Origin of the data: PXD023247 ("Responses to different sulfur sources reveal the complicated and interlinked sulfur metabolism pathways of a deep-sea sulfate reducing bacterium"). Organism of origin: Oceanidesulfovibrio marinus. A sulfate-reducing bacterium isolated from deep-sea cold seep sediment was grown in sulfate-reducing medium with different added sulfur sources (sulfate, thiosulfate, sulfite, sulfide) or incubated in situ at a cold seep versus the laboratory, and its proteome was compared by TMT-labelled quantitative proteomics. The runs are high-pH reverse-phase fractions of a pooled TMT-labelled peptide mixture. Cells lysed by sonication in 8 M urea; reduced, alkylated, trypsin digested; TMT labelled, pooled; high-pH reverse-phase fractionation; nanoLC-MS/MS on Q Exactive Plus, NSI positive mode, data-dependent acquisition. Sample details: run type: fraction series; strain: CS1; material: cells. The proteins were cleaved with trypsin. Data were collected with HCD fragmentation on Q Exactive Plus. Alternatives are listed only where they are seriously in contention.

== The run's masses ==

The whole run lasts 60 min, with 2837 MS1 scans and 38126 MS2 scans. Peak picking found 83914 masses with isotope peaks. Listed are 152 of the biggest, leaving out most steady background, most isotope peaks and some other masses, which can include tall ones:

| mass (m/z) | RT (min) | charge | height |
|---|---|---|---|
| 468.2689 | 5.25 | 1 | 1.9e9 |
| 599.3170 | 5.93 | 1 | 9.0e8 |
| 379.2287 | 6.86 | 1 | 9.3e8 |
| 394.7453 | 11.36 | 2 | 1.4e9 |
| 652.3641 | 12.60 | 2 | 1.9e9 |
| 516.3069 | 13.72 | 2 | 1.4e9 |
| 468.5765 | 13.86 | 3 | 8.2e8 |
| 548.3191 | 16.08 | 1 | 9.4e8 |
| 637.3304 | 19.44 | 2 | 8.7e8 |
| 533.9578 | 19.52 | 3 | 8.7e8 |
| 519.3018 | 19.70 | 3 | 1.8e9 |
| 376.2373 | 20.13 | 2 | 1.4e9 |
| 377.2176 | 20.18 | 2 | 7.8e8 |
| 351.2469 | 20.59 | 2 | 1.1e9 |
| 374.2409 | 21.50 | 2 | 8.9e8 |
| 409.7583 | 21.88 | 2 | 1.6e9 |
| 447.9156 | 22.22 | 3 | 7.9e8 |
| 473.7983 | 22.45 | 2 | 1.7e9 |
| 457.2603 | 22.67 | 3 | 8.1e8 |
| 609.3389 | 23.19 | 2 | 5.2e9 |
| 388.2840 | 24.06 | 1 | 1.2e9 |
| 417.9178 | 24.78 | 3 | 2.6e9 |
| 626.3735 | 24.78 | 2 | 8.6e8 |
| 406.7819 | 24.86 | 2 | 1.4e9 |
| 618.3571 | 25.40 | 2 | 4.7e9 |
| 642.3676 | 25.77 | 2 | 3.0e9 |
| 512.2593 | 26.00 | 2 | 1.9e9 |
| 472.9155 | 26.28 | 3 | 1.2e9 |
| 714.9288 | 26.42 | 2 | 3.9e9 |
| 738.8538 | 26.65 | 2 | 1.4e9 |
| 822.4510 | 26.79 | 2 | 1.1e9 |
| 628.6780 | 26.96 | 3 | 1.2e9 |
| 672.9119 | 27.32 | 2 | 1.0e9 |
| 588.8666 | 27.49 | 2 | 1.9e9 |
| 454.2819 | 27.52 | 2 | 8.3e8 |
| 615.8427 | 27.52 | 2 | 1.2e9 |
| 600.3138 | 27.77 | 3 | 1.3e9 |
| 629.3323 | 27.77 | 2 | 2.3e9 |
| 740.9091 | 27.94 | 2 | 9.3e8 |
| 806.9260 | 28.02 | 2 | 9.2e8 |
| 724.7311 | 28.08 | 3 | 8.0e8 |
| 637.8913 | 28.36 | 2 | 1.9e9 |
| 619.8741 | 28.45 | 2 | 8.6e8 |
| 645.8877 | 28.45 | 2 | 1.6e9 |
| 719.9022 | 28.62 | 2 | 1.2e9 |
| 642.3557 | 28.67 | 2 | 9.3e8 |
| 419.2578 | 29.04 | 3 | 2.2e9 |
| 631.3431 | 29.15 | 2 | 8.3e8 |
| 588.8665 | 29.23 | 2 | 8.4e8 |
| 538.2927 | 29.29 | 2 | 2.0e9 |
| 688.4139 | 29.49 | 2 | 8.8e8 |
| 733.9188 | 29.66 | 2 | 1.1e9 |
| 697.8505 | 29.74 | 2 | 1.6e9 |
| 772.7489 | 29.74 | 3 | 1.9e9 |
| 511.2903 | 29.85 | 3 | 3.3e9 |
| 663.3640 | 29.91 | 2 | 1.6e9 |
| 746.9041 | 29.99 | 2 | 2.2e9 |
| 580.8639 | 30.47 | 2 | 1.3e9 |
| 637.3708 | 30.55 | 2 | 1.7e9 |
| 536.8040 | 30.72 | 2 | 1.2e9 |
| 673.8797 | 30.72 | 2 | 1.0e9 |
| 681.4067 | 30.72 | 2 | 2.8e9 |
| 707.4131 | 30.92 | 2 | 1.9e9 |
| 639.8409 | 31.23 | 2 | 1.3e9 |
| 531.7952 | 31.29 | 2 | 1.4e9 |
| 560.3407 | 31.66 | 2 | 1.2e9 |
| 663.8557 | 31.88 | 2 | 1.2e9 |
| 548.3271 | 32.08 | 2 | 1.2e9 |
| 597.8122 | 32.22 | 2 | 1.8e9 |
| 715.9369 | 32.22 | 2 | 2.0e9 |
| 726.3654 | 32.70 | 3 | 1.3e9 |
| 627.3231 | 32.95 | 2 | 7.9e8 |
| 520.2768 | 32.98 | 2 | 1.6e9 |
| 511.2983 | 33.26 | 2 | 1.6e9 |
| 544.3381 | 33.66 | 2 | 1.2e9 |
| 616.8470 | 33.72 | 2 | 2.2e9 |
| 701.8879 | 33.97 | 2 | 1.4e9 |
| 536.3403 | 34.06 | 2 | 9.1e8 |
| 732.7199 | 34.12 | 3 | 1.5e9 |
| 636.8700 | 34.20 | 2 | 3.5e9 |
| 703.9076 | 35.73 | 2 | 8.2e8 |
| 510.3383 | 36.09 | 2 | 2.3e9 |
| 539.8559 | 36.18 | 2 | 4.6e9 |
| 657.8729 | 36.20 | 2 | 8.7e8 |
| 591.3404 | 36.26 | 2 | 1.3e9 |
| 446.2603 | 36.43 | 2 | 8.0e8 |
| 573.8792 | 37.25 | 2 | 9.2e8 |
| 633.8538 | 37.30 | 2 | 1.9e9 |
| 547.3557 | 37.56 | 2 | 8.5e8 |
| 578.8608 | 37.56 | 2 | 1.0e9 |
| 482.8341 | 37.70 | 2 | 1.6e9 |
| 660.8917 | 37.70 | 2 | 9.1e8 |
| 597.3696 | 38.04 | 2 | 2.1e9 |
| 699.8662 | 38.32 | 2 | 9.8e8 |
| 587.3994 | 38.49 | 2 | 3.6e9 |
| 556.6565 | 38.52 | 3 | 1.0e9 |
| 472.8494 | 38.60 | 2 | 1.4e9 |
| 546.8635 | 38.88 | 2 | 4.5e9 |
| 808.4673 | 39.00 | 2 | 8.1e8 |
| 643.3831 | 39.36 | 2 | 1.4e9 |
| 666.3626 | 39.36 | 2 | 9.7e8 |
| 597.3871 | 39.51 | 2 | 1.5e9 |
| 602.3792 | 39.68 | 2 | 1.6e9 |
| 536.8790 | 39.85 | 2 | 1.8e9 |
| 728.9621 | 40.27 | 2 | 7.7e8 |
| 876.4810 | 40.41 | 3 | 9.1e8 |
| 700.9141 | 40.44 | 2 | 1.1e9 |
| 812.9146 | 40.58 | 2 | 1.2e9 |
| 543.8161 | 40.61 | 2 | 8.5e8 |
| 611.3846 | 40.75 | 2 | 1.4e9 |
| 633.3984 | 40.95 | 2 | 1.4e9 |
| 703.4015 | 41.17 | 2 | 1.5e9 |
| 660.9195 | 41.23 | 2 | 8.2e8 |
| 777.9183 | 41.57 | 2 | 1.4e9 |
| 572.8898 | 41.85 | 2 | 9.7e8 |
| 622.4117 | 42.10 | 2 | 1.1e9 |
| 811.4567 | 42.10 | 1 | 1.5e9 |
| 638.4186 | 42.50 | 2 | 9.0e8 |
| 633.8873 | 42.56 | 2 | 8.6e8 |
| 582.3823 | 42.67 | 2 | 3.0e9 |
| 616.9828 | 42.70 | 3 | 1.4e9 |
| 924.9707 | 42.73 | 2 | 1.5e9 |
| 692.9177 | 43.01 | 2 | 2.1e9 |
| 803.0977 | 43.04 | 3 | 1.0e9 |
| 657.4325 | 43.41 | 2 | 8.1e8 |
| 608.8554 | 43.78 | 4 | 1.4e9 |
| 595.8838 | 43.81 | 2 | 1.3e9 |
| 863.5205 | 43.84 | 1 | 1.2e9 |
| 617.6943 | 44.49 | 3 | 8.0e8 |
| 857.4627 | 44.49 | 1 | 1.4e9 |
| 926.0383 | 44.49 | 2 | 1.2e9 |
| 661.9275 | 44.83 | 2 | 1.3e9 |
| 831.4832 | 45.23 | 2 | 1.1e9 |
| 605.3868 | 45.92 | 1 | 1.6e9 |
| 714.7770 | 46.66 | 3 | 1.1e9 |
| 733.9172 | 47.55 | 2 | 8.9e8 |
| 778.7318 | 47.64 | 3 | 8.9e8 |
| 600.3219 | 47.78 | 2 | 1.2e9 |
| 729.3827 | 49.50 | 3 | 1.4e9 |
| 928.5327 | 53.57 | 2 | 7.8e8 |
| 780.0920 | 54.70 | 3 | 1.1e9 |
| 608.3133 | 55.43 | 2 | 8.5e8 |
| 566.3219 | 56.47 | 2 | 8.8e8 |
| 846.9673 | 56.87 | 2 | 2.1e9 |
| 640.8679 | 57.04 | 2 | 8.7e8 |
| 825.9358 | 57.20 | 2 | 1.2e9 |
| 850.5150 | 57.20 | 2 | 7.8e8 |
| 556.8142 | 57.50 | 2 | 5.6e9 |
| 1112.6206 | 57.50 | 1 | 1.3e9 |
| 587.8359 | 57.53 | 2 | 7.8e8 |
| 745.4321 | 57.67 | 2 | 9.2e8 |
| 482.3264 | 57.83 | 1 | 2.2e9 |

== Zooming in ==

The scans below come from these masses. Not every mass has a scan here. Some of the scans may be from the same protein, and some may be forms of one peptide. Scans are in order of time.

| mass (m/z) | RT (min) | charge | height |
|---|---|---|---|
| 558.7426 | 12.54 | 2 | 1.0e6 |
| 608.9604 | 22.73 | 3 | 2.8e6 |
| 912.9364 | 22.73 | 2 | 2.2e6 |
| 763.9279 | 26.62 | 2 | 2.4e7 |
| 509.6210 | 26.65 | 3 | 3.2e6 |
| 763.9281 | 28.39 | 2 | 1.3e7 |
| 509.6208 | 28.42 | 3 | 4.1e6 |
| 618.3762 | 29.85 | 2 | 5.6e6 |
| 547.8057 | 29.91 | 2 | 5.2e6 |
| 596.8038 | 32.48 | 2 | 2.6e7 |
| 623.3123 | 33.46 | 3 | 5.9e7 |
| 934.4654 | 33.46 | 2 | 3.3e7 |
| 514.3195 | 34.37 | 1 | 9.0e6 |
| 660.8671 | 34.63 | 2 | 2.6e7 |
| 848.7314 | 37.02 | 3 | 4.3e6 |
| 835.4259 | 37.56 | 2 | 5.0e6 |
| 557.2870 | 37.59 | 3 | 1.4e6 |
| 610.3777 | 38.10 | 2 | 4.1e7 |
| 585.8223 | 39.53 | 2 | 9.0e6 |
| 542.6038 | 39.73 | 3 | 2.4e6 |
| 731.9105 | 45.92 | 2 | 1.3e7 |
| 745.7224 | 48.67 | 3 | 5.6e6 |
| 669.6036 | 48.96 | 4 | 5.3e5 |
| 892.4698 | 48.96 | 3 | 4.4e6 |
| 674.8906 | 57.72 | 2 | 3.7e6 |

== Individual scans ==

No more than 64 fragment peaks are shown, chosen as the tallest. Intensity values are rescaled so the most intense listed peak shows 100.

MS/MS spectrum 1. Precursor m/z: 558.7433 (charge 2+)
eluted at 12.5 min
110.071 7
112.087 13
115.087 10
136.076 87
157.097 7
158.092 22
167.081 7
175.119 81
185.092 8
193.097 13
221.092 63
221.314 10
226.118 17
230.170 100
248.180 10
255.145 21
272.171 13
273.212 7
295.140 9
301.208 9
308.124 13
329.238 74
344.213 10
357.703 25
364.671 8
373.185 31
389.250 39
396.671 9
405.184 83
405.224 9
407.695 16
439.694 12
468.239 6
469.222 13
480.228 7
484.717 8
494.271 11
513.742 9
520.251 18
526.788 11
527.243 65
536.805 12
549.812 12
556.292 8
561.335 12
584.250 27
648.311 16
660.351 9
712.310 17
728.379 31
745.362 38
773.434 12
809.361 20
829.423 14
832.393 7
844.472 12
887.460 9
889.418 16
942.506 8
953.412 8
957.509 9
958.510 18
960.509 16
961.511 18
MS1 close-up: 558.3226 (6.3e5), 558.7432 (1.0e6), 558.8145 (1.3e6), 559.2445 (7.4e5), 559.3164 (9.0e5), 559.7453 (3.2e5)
Proposed sequence: YGSPQDFM(+15.99)R
Est. probability: 0.99
From: 1,4-alpha-glucan branching enzyme GlgB (glgB, A0A6M4X8Z9)
Peak identities: imm R-NH3 at 112.087; imm Y at 136.076; y1-NH3 at 158.092; y1 at 175.119; a2 at 193.097; b2 at 221.092; b3 at 308.124; y6-NH3²⁺ at 396.671; y3-CH4SO at 405.224; y7-H2O²⁺ at 439.694; y3 at 469.222; y4-CH4SO at 520.251; y4 at 584.250; y5-CH4SO at 648.311; y5 at 712.310; y6-CH4SO at 745.362; y6 at 809.361; y7-CH4SO at 832.393; y8-CH4SO at 889.418; y8 at 953.412

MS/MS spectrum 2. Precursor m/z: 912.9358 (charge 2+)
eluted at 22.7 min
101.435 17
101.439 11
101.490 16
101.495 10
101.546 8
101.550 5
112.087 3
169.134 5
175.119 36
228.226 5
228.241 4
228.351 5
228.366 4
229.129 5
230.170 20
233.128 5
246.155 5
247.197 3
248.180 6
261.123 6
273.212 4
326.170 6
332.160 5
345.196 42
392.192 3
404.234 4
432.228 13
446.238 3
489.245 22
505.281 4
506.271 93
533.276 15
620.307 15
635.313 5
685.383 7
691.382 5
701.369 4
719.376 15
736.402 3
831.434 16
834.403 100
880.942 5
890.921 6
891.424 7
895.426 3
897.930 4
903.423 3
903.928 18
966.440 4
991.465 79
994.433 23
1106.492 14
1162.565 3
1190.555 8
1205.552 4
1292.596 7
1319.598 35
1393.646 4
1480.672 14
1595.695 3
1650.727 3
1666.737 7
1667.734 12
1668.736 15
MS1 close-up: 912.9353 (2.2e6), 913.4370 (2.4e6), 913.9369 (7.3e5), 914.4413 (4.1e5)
Proposed sequence: (+229.16)-DSTSVDC(+57.02)PVEPYAR
Est. probability: 0.99
From: Glutamyl-tRNA(Gln) amidotransferase subunit A (gatA, A0ABX6NMF5)
Peak identities: imm R-NH3 at 112.087; y1 at 175.119; y2-NH3 at 229.129; intact tag at 230.170; int. PY-CO at 233.128; y2 at 246.155; int. PY at 261.123; int. PVE at 326.170; int. PYA at 332.160; b1 at 345.196; y3-NH3 at 392.192; a2 at 404.234; b2 at 432.228; y4-NH3 at 489.245; a3 at 505.281; y4 at 506.271; b3 at 533.276; b4 at 620.307; y5 at 635.313; a5 at 691.382; b5-H2O at 701.369; b5 at 719.376; y7 at 831.434; b6 at 834.403; parent-H2O²⁺ at 903.928; a7 at 966.440; y8 at 991.465; b7 at 994.433; y9 at 1106.492; a9 at 1162.565; b9 at 1190.555; y10 at 1205.552; y11 at 1292.596; b10 at 1319.598; y12 at 1393.646; y13 at 1480.672

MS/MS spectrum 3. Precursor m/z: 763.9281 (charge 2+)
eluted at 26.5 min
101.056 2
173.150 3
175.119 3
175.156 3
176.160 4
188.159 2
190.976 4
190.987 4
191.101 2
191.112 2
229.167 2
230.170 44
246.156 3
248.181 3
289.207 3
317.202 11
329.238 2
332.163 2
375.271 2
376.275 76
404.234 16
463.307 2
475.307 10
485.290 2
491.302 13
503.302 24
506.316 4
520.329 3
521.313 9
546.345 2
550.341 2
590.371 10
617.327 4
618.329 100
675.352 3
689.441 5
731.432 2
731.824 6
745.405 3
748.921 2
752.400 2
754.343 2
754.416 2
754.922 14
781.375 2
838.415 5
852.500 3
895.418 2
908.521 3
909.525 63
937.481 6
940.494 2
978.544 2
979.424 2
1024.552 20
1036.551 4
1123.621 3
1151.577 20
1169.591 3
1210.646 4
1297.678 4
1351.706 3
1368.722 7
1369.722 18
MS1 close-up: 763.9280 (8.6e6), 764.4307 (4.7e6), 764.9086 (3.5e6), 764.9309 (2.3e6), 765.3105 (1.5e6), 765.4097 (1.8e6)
Proposed sequence: (+229.16)-SSVN(+0.98)GYVVDK(+229.16)
Est. probability: 0.99
From: 1,4-alpha-glucan branching enzyme GlgB (glgB, A0A6M4X8Z9)
Peak identities: intact tag at 230.170; a1 at 289.207; b1 at 317.202; y1 at 376.275; b2 at 404.234; a3 at 475.307; b3-H2O at 485.290; y2 at 491.302; b3 at 503.302; y3 at 590.371; b4 at 618.329; b5 at 675.352; y4 at 689.441; parent-H2O²⁺ at 754.922; b6 at 838.415; y5 at 852.500; y6 at 909.525; b7 at 937.481; y7 at 1024.552; b8 at 1036.551; y8 at 1123.621; b9 at 1151.577; y9 at 1210.646

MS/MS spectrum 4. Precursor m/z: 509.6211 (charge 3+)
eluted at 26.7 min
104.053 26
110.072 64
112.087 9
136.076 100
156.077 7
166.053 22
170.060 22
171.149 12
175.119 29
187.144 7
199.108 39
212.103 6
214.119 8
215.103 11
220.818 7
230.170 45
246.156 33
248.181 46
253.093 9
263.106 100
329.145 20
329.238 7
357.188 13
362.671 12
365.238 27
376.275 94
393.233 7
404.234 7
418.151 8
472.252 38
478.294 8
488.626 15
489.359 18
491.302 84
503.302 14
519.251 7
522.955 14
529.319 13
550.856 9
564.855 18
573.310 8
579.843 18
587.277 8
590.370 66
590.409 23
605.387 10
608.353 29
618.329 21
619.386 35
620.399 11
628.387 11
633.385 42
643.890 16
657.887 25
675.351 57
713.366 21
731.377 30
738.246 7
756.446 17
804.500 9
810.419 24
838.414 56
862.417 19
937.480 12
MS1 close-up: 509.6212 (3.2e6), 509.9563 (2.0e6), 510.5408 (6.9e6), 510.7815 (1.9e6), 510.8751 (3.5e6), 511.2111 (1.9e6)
The same neutral mass as scan 3, at another charge and at about the same time. The peaks in common include scan 3's b3, b4, b5, b6, b7, y1, y2 and y3.
Proposed sequence: (+229.16)-SSVN(+0.98)GYVVDK(+229.16)
Est. probability: 0.99
From: 1,4-alpha-glucan branching enzyme GlgB (glgB, A0A6M4X8Z9)
Peak identities: imm Y at 136.076; intact tag at 230.170; y2²⁺ at 246.156; y1 at 376.275; b2 at 404.234; y2 at 491.302; b3 at 503.302; y3 at 590.370; b4 at 618.329; b5 at 675.351; a6 at 810.419; b6 at 838.414; b7 at 937.480

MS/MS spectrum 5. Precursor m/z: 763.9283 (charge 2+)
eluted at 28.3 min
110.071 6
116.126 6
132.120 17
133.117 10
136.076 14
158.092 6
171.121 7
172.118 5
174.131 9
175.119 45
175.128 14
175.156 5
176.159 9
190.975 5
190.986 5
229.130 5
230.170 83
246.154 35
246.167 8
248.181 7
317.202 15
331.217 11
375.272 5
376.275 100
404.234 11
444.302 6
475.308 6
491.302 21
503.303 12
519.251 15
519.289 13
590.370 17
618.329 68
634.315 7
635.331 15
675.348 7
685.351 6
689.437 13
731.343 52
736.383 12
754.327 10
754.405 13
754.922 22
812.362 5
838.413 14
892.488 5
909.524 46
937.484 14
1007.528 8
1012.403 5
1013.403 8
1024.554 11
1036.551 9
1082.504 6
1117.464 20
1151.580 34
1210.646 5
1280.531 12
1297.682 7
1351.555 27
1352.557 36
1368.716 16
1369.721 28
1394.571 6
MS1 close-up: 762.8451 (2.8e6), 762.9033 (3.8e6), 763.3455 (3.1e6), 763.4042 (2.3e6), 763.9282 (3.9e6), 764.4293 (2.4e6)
Same precursor as scan 3, but 2 min later. Recurring here: scan 3's b9, y1, y2, y3, y4, y6, y7 and y9.
Proposed sequence: (+229.16)-SSVN(+0.98)GYVVDK(+229.16)
Est. probability: 0.99
From: 1,4-alpha-glucan branching enzyme GlgB (glgB, A0A6M4X8Z9)
Peak identities: imm Y at 136.076; intact tag at 230.170; b1 at 317.202; y1 at 376.275; b2 at 404.234; a3 at 475.308; y2 at 491.302; b3 at 503.303; y3 at 590.370; b4 at 618.329; b5 at 675.348; y4 at 689.437; parent-H2O²⁺ at 754.922; b6 at 838.413; y6-NH3 at 892.488; y6 at 909.524; b7 at 937.484; y7-NH3 at 1007.528; y7 at 1024.554; b8 at 1036.551; b9 at 1151.580; y9 at 1210.646

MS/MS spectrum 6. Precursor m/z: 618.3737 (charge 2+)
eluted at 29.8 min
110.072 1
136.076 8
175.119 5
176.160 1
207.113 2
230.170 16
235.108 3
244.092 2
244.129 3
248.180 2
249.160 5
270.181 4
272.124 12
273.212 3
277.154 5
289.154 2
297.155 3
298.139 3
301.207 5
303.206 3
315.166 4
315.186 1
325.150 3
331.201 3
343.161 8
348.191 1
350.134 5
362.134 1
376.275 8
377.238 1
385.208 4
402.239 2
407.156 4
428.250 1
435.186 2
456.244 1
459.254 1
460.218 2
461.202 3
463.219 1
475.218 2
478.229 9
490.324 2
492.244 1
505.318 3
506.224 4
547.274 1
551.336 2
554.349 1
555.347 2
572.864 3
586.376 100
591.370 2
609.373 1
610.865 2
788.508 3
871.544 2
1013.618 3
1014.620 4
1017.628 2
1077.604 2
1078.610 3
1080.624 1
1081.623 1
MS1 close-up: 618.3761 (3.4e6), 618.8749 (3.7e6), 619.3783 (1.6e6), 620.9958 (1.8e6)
Proposed sequence: (+229.16)-AM(+15.99)GLLEK(+229.16)
Est. probability: 0.90
From: Amino acid ABC transporter ATP-binding protein (DQK91_19220, A0A6P1ZD02)
Peak identities: intact tag at 230.170; a1 at 273.212; b1 at 301.207; y1 at 376.275; y2 at 505.318; b4-CH4SO at 554.349; parent-CH4SO²⁺ at 586.376; parent-H2O²⁺ at 609.373; y5 at 788.508; y6-CH4SO at 871.544

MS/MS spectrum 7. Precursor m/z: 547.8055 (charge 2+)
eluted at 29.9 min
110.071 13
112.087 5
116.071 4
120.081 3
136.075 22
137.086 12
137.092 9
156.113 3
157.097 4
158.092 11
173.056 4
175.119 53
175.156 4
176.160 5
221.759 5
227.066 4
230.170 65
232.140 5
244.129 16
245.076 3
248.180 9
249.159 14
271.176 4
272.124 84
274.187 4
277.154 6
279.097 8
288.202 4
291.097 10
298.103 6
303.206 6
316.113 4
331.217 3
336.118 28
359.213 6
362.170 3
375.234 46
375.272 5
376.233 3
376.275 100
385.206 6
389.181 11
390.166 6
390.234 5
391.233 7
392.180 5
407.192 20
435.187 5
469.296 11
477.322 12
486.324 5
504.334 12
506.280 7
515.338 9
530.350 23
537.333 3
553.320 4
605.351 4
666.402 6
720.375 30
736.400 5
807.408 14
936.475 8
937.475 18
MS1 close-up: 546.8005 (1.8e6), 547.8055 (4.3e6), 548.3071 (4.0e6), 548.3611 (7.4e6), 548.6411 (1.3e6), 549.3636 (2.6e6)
Proposed sequence: (+229.16)-EFVDSLR
Est. probability: 0.99
From: Helix-turn-helix transcriptional regulator (E8L03_07210, A0ABX6NF05)
Peak identities: imm R-NH3 at 112.087; imm F at 120.081; y1-NH3 at 158.092; y1 at 175.119; intact tag at 230.170; y2-NH3 at 271.176; y2 at 288.202; a1 at 331.217; b1 at 359.213; int. FVD at 362.170; y3 at 375.234; b2 at 506.280; b3 at 605.351; b4 at 720.375; y6 at 736.400; b5 at 807.408

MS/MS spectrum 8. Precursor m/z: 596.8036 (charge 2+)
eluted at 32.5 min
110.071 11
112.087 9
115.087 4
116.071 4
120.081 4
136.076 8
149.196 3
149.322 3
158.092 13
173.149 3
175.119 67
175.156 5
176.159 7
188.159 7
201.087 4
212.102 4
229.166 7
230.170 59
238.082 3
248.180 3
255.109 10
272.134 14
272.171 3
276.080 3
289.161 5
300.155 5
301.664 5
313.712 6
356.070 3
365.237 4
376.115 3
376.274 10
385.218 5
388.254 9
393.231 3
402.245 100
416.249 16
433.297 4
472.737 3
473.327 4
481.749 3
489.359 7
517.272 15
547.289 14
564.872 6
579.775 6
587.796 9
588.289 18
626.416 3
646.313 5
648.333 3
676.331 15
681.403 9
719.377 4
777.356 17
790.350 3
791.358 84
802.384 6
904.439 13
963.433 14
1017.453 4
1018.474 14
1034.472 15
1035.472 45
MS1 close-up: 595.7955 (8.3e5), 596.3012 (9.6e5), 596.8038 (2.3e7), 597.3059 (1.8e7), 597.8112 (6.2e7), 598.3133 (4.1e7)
Proposed sequence: (+229.16)-WMEDLNR
Est. probability: 0.99
From: 1,4-alpha-glucan branching enzyme GlgB (glgB, A0A6M4X8Z9)
Peak identities: imm R-NH3 at 112.087; y1-NH3 at 158.092; y1 at 175.119; intact tag at 230.170; y2-NH3 at 272.134; y2 at 289.161; int. MED at 376.115; y3-NH3 at 385.218; a1 at 388.254; y3 at 402.245; b1 at 416.249; y4 at 517.272; b2 at 547.289; parent-H2O²⁺ at 587.796; parent-NH3²⁺ at 588.289; y5 at 646.313; a3 at 648.333; b3 at 676.331; y6 at 777.356; b4 at 791.358; b5 at 904.439

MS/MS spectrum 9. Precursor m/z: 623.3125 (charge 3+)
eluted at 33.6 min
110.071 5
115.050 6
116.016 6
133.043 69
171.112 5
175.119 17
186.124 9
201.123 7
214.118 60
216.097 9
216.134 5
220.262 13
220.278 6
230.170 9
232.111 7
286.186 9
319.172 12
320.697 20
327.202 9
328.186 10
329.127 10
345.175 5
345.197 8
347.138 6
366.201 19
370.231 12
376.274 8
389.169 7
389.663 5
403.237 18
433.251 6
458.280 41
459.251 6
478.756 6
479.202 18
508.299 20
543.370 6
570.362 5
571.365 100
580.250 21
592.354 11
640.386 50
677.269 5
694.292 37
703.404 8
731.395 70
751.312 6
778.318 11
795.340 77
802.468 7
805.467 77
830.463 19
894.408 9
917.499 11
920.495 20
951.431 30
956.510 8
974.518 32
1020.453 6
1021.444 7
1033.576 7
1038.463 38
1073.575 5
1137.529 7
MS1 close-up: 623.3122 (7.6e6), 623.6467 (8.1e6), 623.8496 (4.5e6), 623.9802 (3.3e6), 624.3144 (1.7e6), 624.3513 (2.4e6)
Proposed sequence: (+229.16)-DLIC(+57.02)VSGVTNTC(+57.02)GSR
Est. probability: 0.99
From: Glutamyl-tRNA(Gln) amidotransferase subunit A (gatA, A0ABX6NMF5)
Peak identities: imm C(cam) at 133.043; y1 at 175.119; int. VT at 201.123; int. TN at 216.097; intact tag at 230.170; y3 at 319.172; int. C(+57.02)VS-H2O at 329.127; int. SGVT at 345.175; b1 at 345.197; int. C(+57.02)VS at 347.138; y7-H2O²⁺ at 389.169; y7-NH3²⁺ at 389.663; b2 at 458.280; y4 at 479.202; a3 at 543.370; b3 at 571.365; y5 at 580.250; y6-NH3 at 677.269; y6 at 694.292; a4 at 703.404; b4 at 731.395; y7-NH3 at 778.318; y7 at 795.340; a5 at 802.468; b5 at 830.463; y8 at 894.408; b6 at 917.499; y9 at 951.431; b7-H2O at 956.510; b7 at 974.518; y10-H2O at 1020.453; y10-NH3 at 1021.444; y10 at 1038.463; b8 at 1073.575; y11 at 1137.529

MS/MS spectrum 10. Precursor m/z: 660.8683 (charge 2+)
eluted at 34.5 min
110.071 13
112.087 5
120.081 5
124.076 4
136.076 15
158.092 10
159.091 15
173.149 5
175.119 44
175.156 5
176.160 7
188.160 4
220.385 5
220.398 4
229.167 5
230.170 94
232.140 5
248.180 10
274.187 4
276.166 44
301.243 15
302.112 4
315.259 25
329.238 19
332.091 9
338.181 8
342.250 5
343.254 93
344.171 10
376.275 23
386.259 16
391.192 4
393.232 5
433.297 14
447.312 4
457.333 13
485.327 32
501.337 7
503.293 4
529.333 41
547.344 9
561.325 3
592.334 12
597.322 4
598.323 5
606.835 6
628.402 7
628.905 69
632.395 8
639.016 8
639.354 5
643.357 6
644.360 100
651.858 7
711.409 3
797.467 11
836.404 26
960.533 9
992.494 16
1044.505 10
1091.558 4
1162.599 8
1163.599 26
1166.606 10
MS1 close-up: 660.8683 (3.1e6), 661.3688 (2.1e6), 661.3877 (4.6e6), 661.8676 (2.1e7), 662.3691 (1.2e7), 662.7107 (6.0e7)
Proposed sequence: (+229.16)-VGVPSAGYWR
Est. probability: 0.99
From: 1,4-alpha-glucan branching enzyme GlgB (glgB, A0A6M4X8Z9)
Peak identities: imm R-NH3 at 112.087; imm Y at 136.076; y1-NH3 at 158.092; imm W at 159.091; y1 at 175.119; intact tag at 230.170; a1 at 301.243; b1 at 329.238; y2-NH3 at 344.171; b2 at 386.259; a3 at 457.333; b3 at 485.327; parent-H2O²⁺ at 651.858; b7 at 797.467; y7 at 836.404; b8 at 960.533; y9 at 992.494

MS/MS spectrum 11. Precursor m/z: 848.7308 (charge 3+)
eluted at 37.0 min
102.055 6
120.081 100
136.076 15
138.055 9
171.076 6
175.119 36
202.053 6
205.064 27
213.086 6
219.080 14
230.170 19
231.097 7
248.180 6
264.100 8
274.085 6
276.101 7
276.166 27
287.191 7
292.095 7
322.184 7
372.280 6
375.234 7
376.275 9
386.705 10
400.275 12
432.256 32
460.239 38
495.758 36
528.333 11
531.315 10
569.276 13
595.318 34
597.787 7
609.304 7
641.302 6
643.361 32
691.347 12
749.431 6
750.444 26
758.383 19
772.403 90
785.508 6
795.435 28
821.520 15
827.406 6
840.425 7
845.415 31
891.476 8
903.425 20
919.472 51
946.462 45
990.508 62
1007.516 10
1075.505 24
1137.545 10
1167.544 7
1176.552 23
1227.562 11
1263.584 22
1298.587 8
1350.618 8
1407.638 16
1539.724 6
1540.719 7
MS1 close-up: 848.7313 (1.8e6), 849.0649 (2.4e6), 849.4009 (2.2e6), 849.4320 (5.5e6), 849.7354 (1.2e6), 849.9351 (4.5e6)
Proposed sequence: (+229.16)-ANLDEFAM(+15.99)GSSTETSYYGVTR
Est. probability: 0.99
From: Glutamyl-tRNA(Gln) amidotransferase subunit A (gatA, A0ABX6NMF5)
Peak identities: imm E at 102.055; imm F at 120.081; imm Y at 136.076; y1 at 175.119; int. M(+15.99)G at 205.064; int. TE-H2O at 213.086; int. AM(+15.99) at 219.080; intact tag at 230.170; int. TE at 231.097; int. M(+15.99)GS-H2O at 274.085; int. AM(+15.99)G at 276.101; y2 at 276.166; int. M(+15.99)GS at 292.095; y3 at 375.234; y4 at 432.256; b3 at 528.333; y5 at 595.318; b4 at 643.361; y6 at 758.383; b5 at 772.403; y7-H2O at 827.406; y7 at 845.415; a6 at 891.476; b6 at 919.472; y8 at 946.462; b7 at 990.508; y9 at 1075.505; b8 at 1137.545; y10 at 1176.552; y11 at 1263.584; y12 at 1350.618; y13 at 1407.638

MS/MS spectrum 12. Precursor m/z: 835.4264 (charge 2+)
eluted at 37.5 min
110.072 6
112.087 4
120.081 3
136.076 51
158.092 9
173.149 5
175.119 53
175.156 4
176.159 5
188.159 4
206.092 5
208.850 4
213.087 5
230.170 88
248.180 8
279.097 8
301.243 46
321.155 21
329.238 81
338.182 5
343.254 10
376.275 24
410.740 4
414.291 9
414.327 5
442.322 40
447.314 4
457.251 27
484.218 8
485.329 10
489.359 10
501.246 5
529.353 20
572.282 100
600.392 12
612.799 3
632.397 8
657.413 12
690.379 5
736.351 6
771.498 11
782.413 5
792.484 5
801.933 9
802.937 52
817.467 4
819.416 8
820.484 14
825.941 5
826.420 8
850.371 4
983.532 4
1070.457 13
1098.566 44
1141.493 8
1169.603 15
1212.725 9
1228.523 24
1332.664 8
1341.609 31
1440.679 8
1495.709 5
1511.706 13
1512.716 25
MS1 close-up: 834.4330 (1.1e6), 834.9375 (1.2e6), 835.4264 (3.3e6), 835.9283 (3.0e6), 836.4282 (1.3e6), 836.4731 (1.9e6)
Proposed sequence: (+229.16)-VLSAGYYDAYYR
Est. probability: 0.99
From: Glutamyl-tRNA(Gln) amidotransferase subunit A (gatA, A0ABX6NMF5)
Peak identities: imm R-NH3 at 112.087; imm Y at 136.076; y1-NH3 at 158.092; y1 at 175.119; intact tag at 230.170; int. YD at 279.097; a1 at 301.243; y2-NH3 at 321.155; b1 at 329.238; y2 at 338.182; a2 at 414.327; b2 at 442.322; y3-NH3 at 484.218; y3 at 501.246; b3 at 529.353; y4 at 572.282; b4 at 600.392; b5 at 657.413; parent-H2O²⁺ at 826.420; y6 at 850.371; b7 at 983.532; y8 at 1070.457; b8 at 1098.566; y9 at 1141.493; b9 at 1169.603; y10 at 1228.523; b10 at 1332.664; y11 at 1341.609

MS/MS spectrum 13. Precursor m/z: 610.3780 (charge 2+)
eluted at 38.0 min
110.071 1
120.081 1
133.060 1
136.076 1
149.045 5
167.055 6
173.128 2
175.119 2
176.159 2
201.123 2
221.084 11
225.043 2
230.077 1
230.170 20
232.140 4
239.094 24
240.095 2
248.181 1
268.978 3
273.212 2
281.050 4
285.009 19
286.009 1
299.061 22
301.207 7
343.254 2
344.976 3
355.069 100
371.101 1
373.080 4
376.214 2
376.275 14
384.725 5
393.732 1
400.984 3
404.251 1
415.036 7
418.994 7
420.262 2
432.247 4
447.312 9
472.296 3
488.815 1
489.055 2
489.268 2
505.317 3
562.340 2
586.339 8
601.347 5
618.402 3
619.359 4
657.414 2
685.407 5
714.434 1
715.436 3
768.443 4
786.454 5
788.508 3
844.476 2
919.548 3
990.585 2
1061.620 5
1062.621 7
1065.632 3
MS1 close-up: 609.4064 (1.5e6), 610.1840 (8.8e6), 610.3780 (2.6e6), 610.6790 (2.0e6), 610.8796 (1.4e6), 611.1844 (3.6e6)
Compared with scan 6, this peptide measures about 15.99 Da lighter. Shared peaks include scan 6's b1, y1, y2 and y5.
Proposed sequence: (+229.16)-AMGLLEK(+229.16)
Est. probability: 0.90
From: Amino acid ABC transporter ATP-binding protein (DQK91_19220, A0A6P1ZD02)
Peak identities: intact tag at 230.170; a1 at 273.212; b1 at 301.207; y1 at 376.275; a2 at 404.251; b2 at 432.247; b3 at 489.268; y2 at 505.317; y3 at 618.402; b5 at 715.436; y5 at 788.508; b6 at 844.476; y6 at 919.548

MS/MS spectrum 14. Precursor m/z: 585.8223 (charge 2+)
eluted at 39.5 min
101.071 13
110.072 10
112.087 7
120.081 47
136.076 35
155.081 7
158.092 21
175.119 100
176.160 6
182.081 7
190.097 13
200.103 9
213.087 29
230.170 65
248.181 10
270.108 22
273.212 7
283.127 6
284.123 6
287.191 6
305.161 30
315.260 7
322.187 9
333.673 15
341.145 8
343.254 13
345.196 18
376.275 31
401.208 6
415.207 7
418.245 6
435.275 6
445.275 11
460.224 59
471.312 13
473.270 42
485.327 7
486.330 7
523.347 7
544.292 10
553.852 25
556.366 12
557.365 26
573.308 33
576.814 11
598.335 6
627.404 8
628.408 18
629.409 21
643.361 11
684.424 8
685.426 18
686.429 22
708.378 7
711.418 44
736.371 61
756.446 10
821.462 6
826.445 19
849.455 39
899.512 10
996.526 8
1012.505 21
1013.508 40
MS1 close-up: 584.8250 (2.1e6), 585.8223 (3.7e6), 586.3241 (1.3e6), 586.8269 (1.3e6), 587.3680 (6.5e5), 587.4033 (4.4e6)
Proposed sequence: (+229.16)-DDIYLFR
Est. probability: 0.99
From: 1,4-alpha-glucan branching enzyme GlgB (glgB, A0A6M4X8Z9)
Peak identities: imm R-NH3 at 112.087; imm F at 120.081; imm Y at 136.076; y1-NH3 at 158.092; y1 at 175.119; intact tag at 230.170; y2-NH3 at 305.161; y2 at 322.187; b1 at 345.196; y3-NH3 at 418.245; y3 at 435.275; b2 at 460.224; b3 at 573.308; parent-H2O²⁺ at 576.814; y4 at 598.335; a4 at 708.378; y5 at 711.418; b4 at 736.371; a5 at 821.462; y6 at 826.445; b5 at 849.455; b6 at 996.526

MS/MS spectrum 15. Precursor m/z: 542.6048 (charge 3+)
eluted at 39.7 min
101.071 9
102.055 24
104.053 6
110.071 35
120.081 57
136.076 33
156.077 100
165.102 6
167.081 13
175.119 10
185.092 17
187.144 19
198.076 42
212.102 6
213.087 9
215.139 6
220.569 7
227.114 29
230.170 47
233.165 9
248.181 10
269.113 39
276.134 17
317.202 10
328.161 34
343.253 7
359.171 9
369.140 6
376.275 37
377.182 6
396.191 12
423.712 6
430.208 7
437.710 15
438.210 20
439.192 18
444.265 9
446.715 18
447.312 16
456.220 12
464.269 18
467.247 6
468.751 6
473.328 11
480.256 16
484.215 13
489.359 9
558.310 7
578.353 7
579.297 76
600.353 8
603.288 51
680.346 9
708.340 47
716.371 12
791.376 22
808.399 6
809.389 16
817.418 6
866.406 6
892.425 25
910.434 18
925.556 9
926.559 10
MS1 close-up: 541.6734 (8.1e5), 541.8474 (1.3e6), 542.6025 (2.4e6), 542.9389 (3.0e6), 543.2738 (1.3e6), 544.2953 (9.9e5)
Proposed sequence: (+229.16)-SFDETTLFQTAH
Est. probability: 0.99
From: Glutamyl-tRNA(Gln) amidotransferase subunit A (gatA, A0ABX6NMF5)
Peak identities: imm Q at 101.071; imm E at 102.055; imm H at 110.071; imm F at 120.081; y1 at 156.077; int. TL-CO at 187.144; int. TL at 215.139; y2 at 227.114; intact tag at 230.170; int. FQ at 276.134; b1 at 317.202; y3 at 328.161; int. FQT-H2O at 359.171; int. FQT at 377.182; y4-H2O at 438.210; y4-NH3 at 439.192; y4 at 456.220; b2 at 464.269; b3 at 579.297; y5 at 603.288; a4 at 680.346; b4 at 708.340; y6 at 716.371; b5-H2O at 791.376; b5 at 809.389; y7 at 817.418; b6-H2O at 892.425; b6 at 910.434

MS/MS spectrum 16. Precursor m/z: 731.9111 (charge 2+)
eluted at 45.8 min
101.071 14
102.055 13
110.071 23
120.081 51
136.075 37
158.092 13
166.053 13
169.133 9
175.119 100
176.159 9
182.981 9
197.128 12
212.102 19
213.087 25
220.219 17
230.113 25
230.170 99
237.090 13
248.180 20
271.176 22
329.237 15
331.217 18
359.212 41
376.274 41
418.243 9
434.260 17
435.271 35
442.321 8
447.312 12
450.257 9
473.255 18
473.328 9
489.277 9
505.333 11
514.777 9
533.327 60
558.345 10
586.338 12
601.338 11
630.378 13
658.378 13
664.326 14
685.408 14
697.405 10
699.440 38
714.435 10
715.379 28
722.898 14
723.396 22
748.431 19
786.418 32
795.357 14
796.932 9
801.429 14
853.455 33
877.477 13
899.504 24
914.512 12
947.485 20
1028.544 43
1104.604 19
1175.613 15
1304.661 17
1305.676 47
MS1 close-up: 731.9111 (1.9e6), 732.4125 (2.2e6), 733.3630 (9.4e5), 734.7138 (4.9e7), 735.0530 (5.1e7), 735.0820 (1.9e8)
Proposed sequence: (+229.16)-ENIEAIEFLR
Est. probability: 0.99
From: 1,4-alpha-glucan branching enzyme GlgB (glgB, A0A6M4X8Z9)
Peak identities: imm E at 102.055; imm F at 120.081; y1-NH3 at 158.092; y1 at 175.119; intact tag at 230.170; y2-NH3 at 271.176; a1 at 331.217; b1 at 359.212; y3-NH3 at 418.243; y3 at 435.271; b2 at 473.255; a3 at 558.345; b3 at 586.338; b4 at 715.379; parent-H2O²⁺ at 722.898; parent-NH3²⁺ at 723.396; y6 at 748.431; b5 at 786.418; y7 at 877.477; b6 at 899.504; b7 at 1028.544; y9 at 1104.604; b8 at 1175.613

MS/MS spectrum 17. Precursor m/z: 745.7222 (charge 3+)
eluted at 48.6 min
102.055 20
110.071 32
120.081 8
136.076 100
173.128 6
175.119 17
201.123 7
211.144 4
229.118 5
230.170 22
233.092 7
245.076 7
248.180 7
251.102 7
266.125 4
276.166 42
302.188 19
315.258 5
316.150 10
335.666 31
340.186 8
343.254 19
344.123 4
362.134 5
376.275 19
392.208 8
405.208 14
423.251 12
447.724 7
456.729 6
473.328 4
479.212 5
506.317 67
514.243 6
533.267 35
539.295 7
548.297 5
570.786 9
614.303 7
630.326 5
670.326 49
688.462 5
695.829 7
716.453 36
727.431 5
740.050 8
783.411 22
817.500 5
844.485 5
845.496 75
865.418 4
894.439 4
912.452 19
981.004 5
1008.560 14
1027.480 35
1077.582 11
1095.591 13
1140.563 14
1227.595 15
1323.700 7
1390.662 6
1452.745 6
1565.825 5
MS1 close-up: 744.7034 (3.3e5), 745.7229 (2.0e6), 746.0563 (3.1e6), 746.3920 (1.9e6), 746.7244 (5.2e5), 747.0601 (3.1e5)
Proposed sequence: (+229.16)-LYPLEYSLDELHQETR
Est. probability: 0.99
From: DUF2254 domain-containing protein (E8L03_10495, A0ABX6NGI4)
Peak identities: imm E at 102.055; imm H at 110.071; imm Y at 136.076; int. SL-CO at 173.128; y1 at 175.119; int. SL at 201.123; int. PL at 211.144; int. LD at 229.118; intact tag at 230.170; int. YS-H2O at 233.092; int. DE at 245.076; int. YS at 251.102; int. HQ at 266.125; y2 at 276.166; a1 at 315.258; int. SLD at 316.150; y5²⁺ at 335.666; int. PLE at 340.186; b1 at 343.254; y6²⁺ at 392.208; y3 at 405.208; y7-H2O²⁺ at 447.724; y7²⁺ at 456.729; int. YSLD at 479.212; b2 at 506.317; y8²⁺ at 514.243; y4 at 533.267; y9²⁺ at 570.786; y10²⁺ at 614.303; y5 at 670.326; a4 at 688.462; y11²⁺ at 695.829; b4 at 716.453; parent-NH3³⁺ at 740.050; y6 at 783.411; a5 at 817.500; b5 at 845.496; y14²⁺ at 865.418; y7-H2O at 894.439; y7 at 912.452; b6 at 1008.560; y8 at 1027.480; b7-H2O at 1077.582; b7 at 1095.591; y9 at 1140.563; y10 at 1227.595; b9 at 1323.700; y11 at 1390.662; b10 at 1452.745; b11 at 1565.825

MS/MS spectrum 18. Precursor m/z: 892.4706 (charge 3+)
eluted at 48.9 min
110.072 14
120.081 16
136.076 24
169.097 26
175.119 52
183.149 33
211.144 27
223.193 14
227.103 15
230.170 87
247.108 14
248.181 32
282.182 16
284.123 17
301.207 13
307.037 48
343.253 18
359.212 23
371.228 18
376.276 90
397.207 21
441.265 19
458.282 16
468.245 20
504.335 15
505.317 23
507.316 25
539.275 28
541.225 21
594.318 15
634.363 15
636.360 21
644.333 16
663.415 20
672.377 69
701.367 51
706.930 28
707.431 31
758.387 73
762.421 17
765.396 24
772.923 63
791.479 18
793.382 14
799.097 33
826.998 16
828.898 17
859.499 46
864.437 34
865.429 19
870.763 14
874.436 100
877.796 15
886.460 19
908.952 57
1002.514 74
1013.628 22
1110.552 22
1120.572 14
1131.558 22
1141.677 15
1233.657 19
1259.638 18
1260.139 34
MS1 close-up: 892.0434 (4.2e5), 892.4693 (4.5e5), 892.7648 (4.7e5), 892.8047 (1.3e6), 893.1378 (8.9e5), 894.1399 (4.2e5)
Proposed sequence: (+229.16)-EVVDAC(+57.02)LDRIEATDATLNALTR
Est. probability: 0.85
From: Glutamyl-tRNA(Gln) amidotransferase subunit A (gatA, A0ABX6NMF5)
Peak identities: y1 at 175.119; intact tag at 230.170; b1 at 359.212; b2 at 458.282; b9²⁺ at 644.333; b4 at 672.377; b11²⁺ at 765.396; y14²⁺ at 772.923; y8 at 859.499; parent-H2O³⁺ at 886.460; b14²⁺ at 908.952; y18²⁺ at 1002.514; b8 at 1131.558

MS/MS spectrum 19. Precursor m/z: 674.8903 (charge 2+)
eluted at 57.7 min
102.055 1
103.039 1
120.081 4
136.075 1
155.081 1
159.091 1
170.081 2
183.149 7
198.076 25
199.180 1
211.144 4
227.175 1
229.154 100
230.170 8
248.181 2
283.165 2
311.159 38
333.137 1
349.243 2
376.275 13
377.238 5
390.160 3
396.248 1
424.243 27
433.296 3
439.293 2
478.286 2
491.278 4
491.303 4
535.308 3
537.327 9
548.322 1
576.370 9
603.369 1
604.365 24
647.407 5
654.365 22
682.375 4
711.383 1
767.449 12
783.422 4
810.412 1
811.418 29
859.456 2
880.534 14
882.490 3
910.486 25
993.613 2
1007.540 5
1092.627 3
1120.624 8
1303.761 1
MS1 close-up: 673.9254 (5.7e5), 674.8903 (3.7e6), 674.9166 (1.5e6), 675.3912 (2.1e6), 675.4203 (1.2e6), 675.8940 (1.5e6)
Proposed sequence: (+229.16)-FTGFEVPLPL
Est. probability: 0.99
From: Helix-turn-helix transcriptional regulator (E8L03_07210, A0ABX6NF05)
Peak identities: imm E at 102.055; imm F at 120.081; y2-H2O at 211.144; y2 at 229.154; intact tag at 230.170; a1 at 349.243; b1 at 377.238; y4 at 439.293; b2 at 478.286; b3 at 535.308; b4 at 682.375; a5 at 783.422; b5 at 811.418; a6 at 882.490; b6 at 910.486; b7 at 1007.540; a8 at 1092.627; b8 at 1120.624

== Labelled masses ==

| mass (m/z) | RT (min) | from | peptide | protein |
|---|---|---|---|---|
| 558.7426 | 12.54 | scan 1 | YGSPQDFM(+15.99)R | glgB |
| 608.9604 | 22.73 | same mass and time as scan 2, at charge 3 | (+229.16)-DSTSVDC(+57.02)PVEPYAR | gatA |
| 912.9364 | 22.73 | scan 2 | (+229.16)-DSTSVDC(+57.02)PVEPYAR | gatA |
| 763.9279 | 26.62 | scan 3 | (+229.16)-SSVN(+0.98)GYVVDK(+229.16) | glgB |
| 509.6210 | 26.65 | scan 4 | (+229.16)-SSVN(+0.98)GYVVDK(+229.16) | glgB |
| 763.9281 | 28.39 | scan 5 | (+229.16)-SSVN(+0.98)GYVVDK(+229.16) | glgB |
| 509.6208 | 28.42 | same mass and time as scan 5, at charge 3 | (+229.16)-SSVN(+0.98)GYVVDK(+229.16) | glgB |
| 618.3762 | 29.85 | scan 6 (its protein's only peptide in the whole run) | (+229.16)-AM(+15.99)GLLEK(+229.16) | Amino acid ABC transporter ATP-binding protein (A0A6P1ZD02) (rests on one peptide) |
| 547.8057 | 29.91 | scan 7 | (+229.16)-EFVDSLR | Helix-turn-helix transcriptional regulator (A0ABX6NF05) |
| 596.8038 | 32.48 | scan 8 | (+229.16)-WMEDLNR | glgB |
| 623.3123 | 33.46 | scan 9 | (+229.16)-DLIC(+57.02)VSGVTNTC(+57.02)GSR | gatA |
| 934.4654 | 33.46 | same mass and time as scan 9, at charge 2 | (+229.16)-DLIC(+57.02)VSGVTNTC(+57.02)GSR | gatA |
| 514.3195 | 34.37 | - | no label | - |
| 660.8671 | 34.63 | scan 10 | (+229.16)-VGVPSAGYWR | glgB |
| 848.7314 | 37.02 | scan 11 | (+229.16)-ANLDEFAM(+15.99)GSSTETSYYGVTR | gatA |
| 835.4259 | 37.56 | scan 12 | (+229.16)-VLSAGYYDAYYR | gatA |
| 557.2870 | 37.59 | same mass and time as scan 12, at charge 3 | (+229.16)-VLSAGYYDAYYR | gatA |
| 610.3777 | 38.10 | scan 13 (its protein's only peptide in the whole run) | (+229.16)-AMGLLEK(+229.16) | Amino acid ABC transporter ATP-binding protein (A0A6P1ZD02) (rests on one peptide) |
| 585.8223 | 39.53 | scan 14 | (+229.16)-DDIYLFR | glgB |
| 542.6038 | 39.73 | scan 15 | (+229.16)-SFDETTLFQTAH | gatA |
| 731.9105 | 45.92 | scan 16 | (+229.16)-ENIEAIEFLR | glgB |
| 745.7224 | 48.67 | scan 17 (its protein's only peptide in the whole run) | (+229.16)-LYPLEYSLDELHQETR | DUF2254 domain-containing protein (A0ABX6NGI4) (rests on one peptide) |
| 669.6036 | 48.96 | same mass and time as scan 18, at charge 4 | (+229.16)-EVVDAC(+57.02)LDRIEATDATLNALTR | gatA |
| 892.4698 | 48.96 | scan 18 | (+229.16)-EVVDAC(+57.02)LDRIEATDATLNALTR | gatA |
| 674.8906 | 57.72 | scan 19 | (+229.16)-FTGFEVPLPL | Helix-turn-helix transcriptional regulator (A0ABX6NF05) |

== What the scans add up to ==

- Scans 1, 3, 4, 5, 8, 10, 14 and 16: 6 peptides of 1,4-alpha-glucan branching enzyme GlgB (glgB, A0A6M4X8Z9). These scans cover residues 15-21, 102-111, 225-233, 344-353, 513-519 and 578-587 of its 637 residues.
- Scans 2, 9, 11, 12, 15 and 18: 6 peptides of Glutamyl-tRNA(Gln) amidotransferase subunit A (gatA, A0ABX6NMF5). These scans cover residues 25-46, 79-93, 121-141, 236-249, 366-377 and 462-473 of its 490 residues.
- Scans 7 and 19: 2 peptides of Helix-turn-helix transcriptional regulator (E8L03_07210, A0ABX6NF05). These scans cover residues 197-206 and 230-236 of its 353 residues.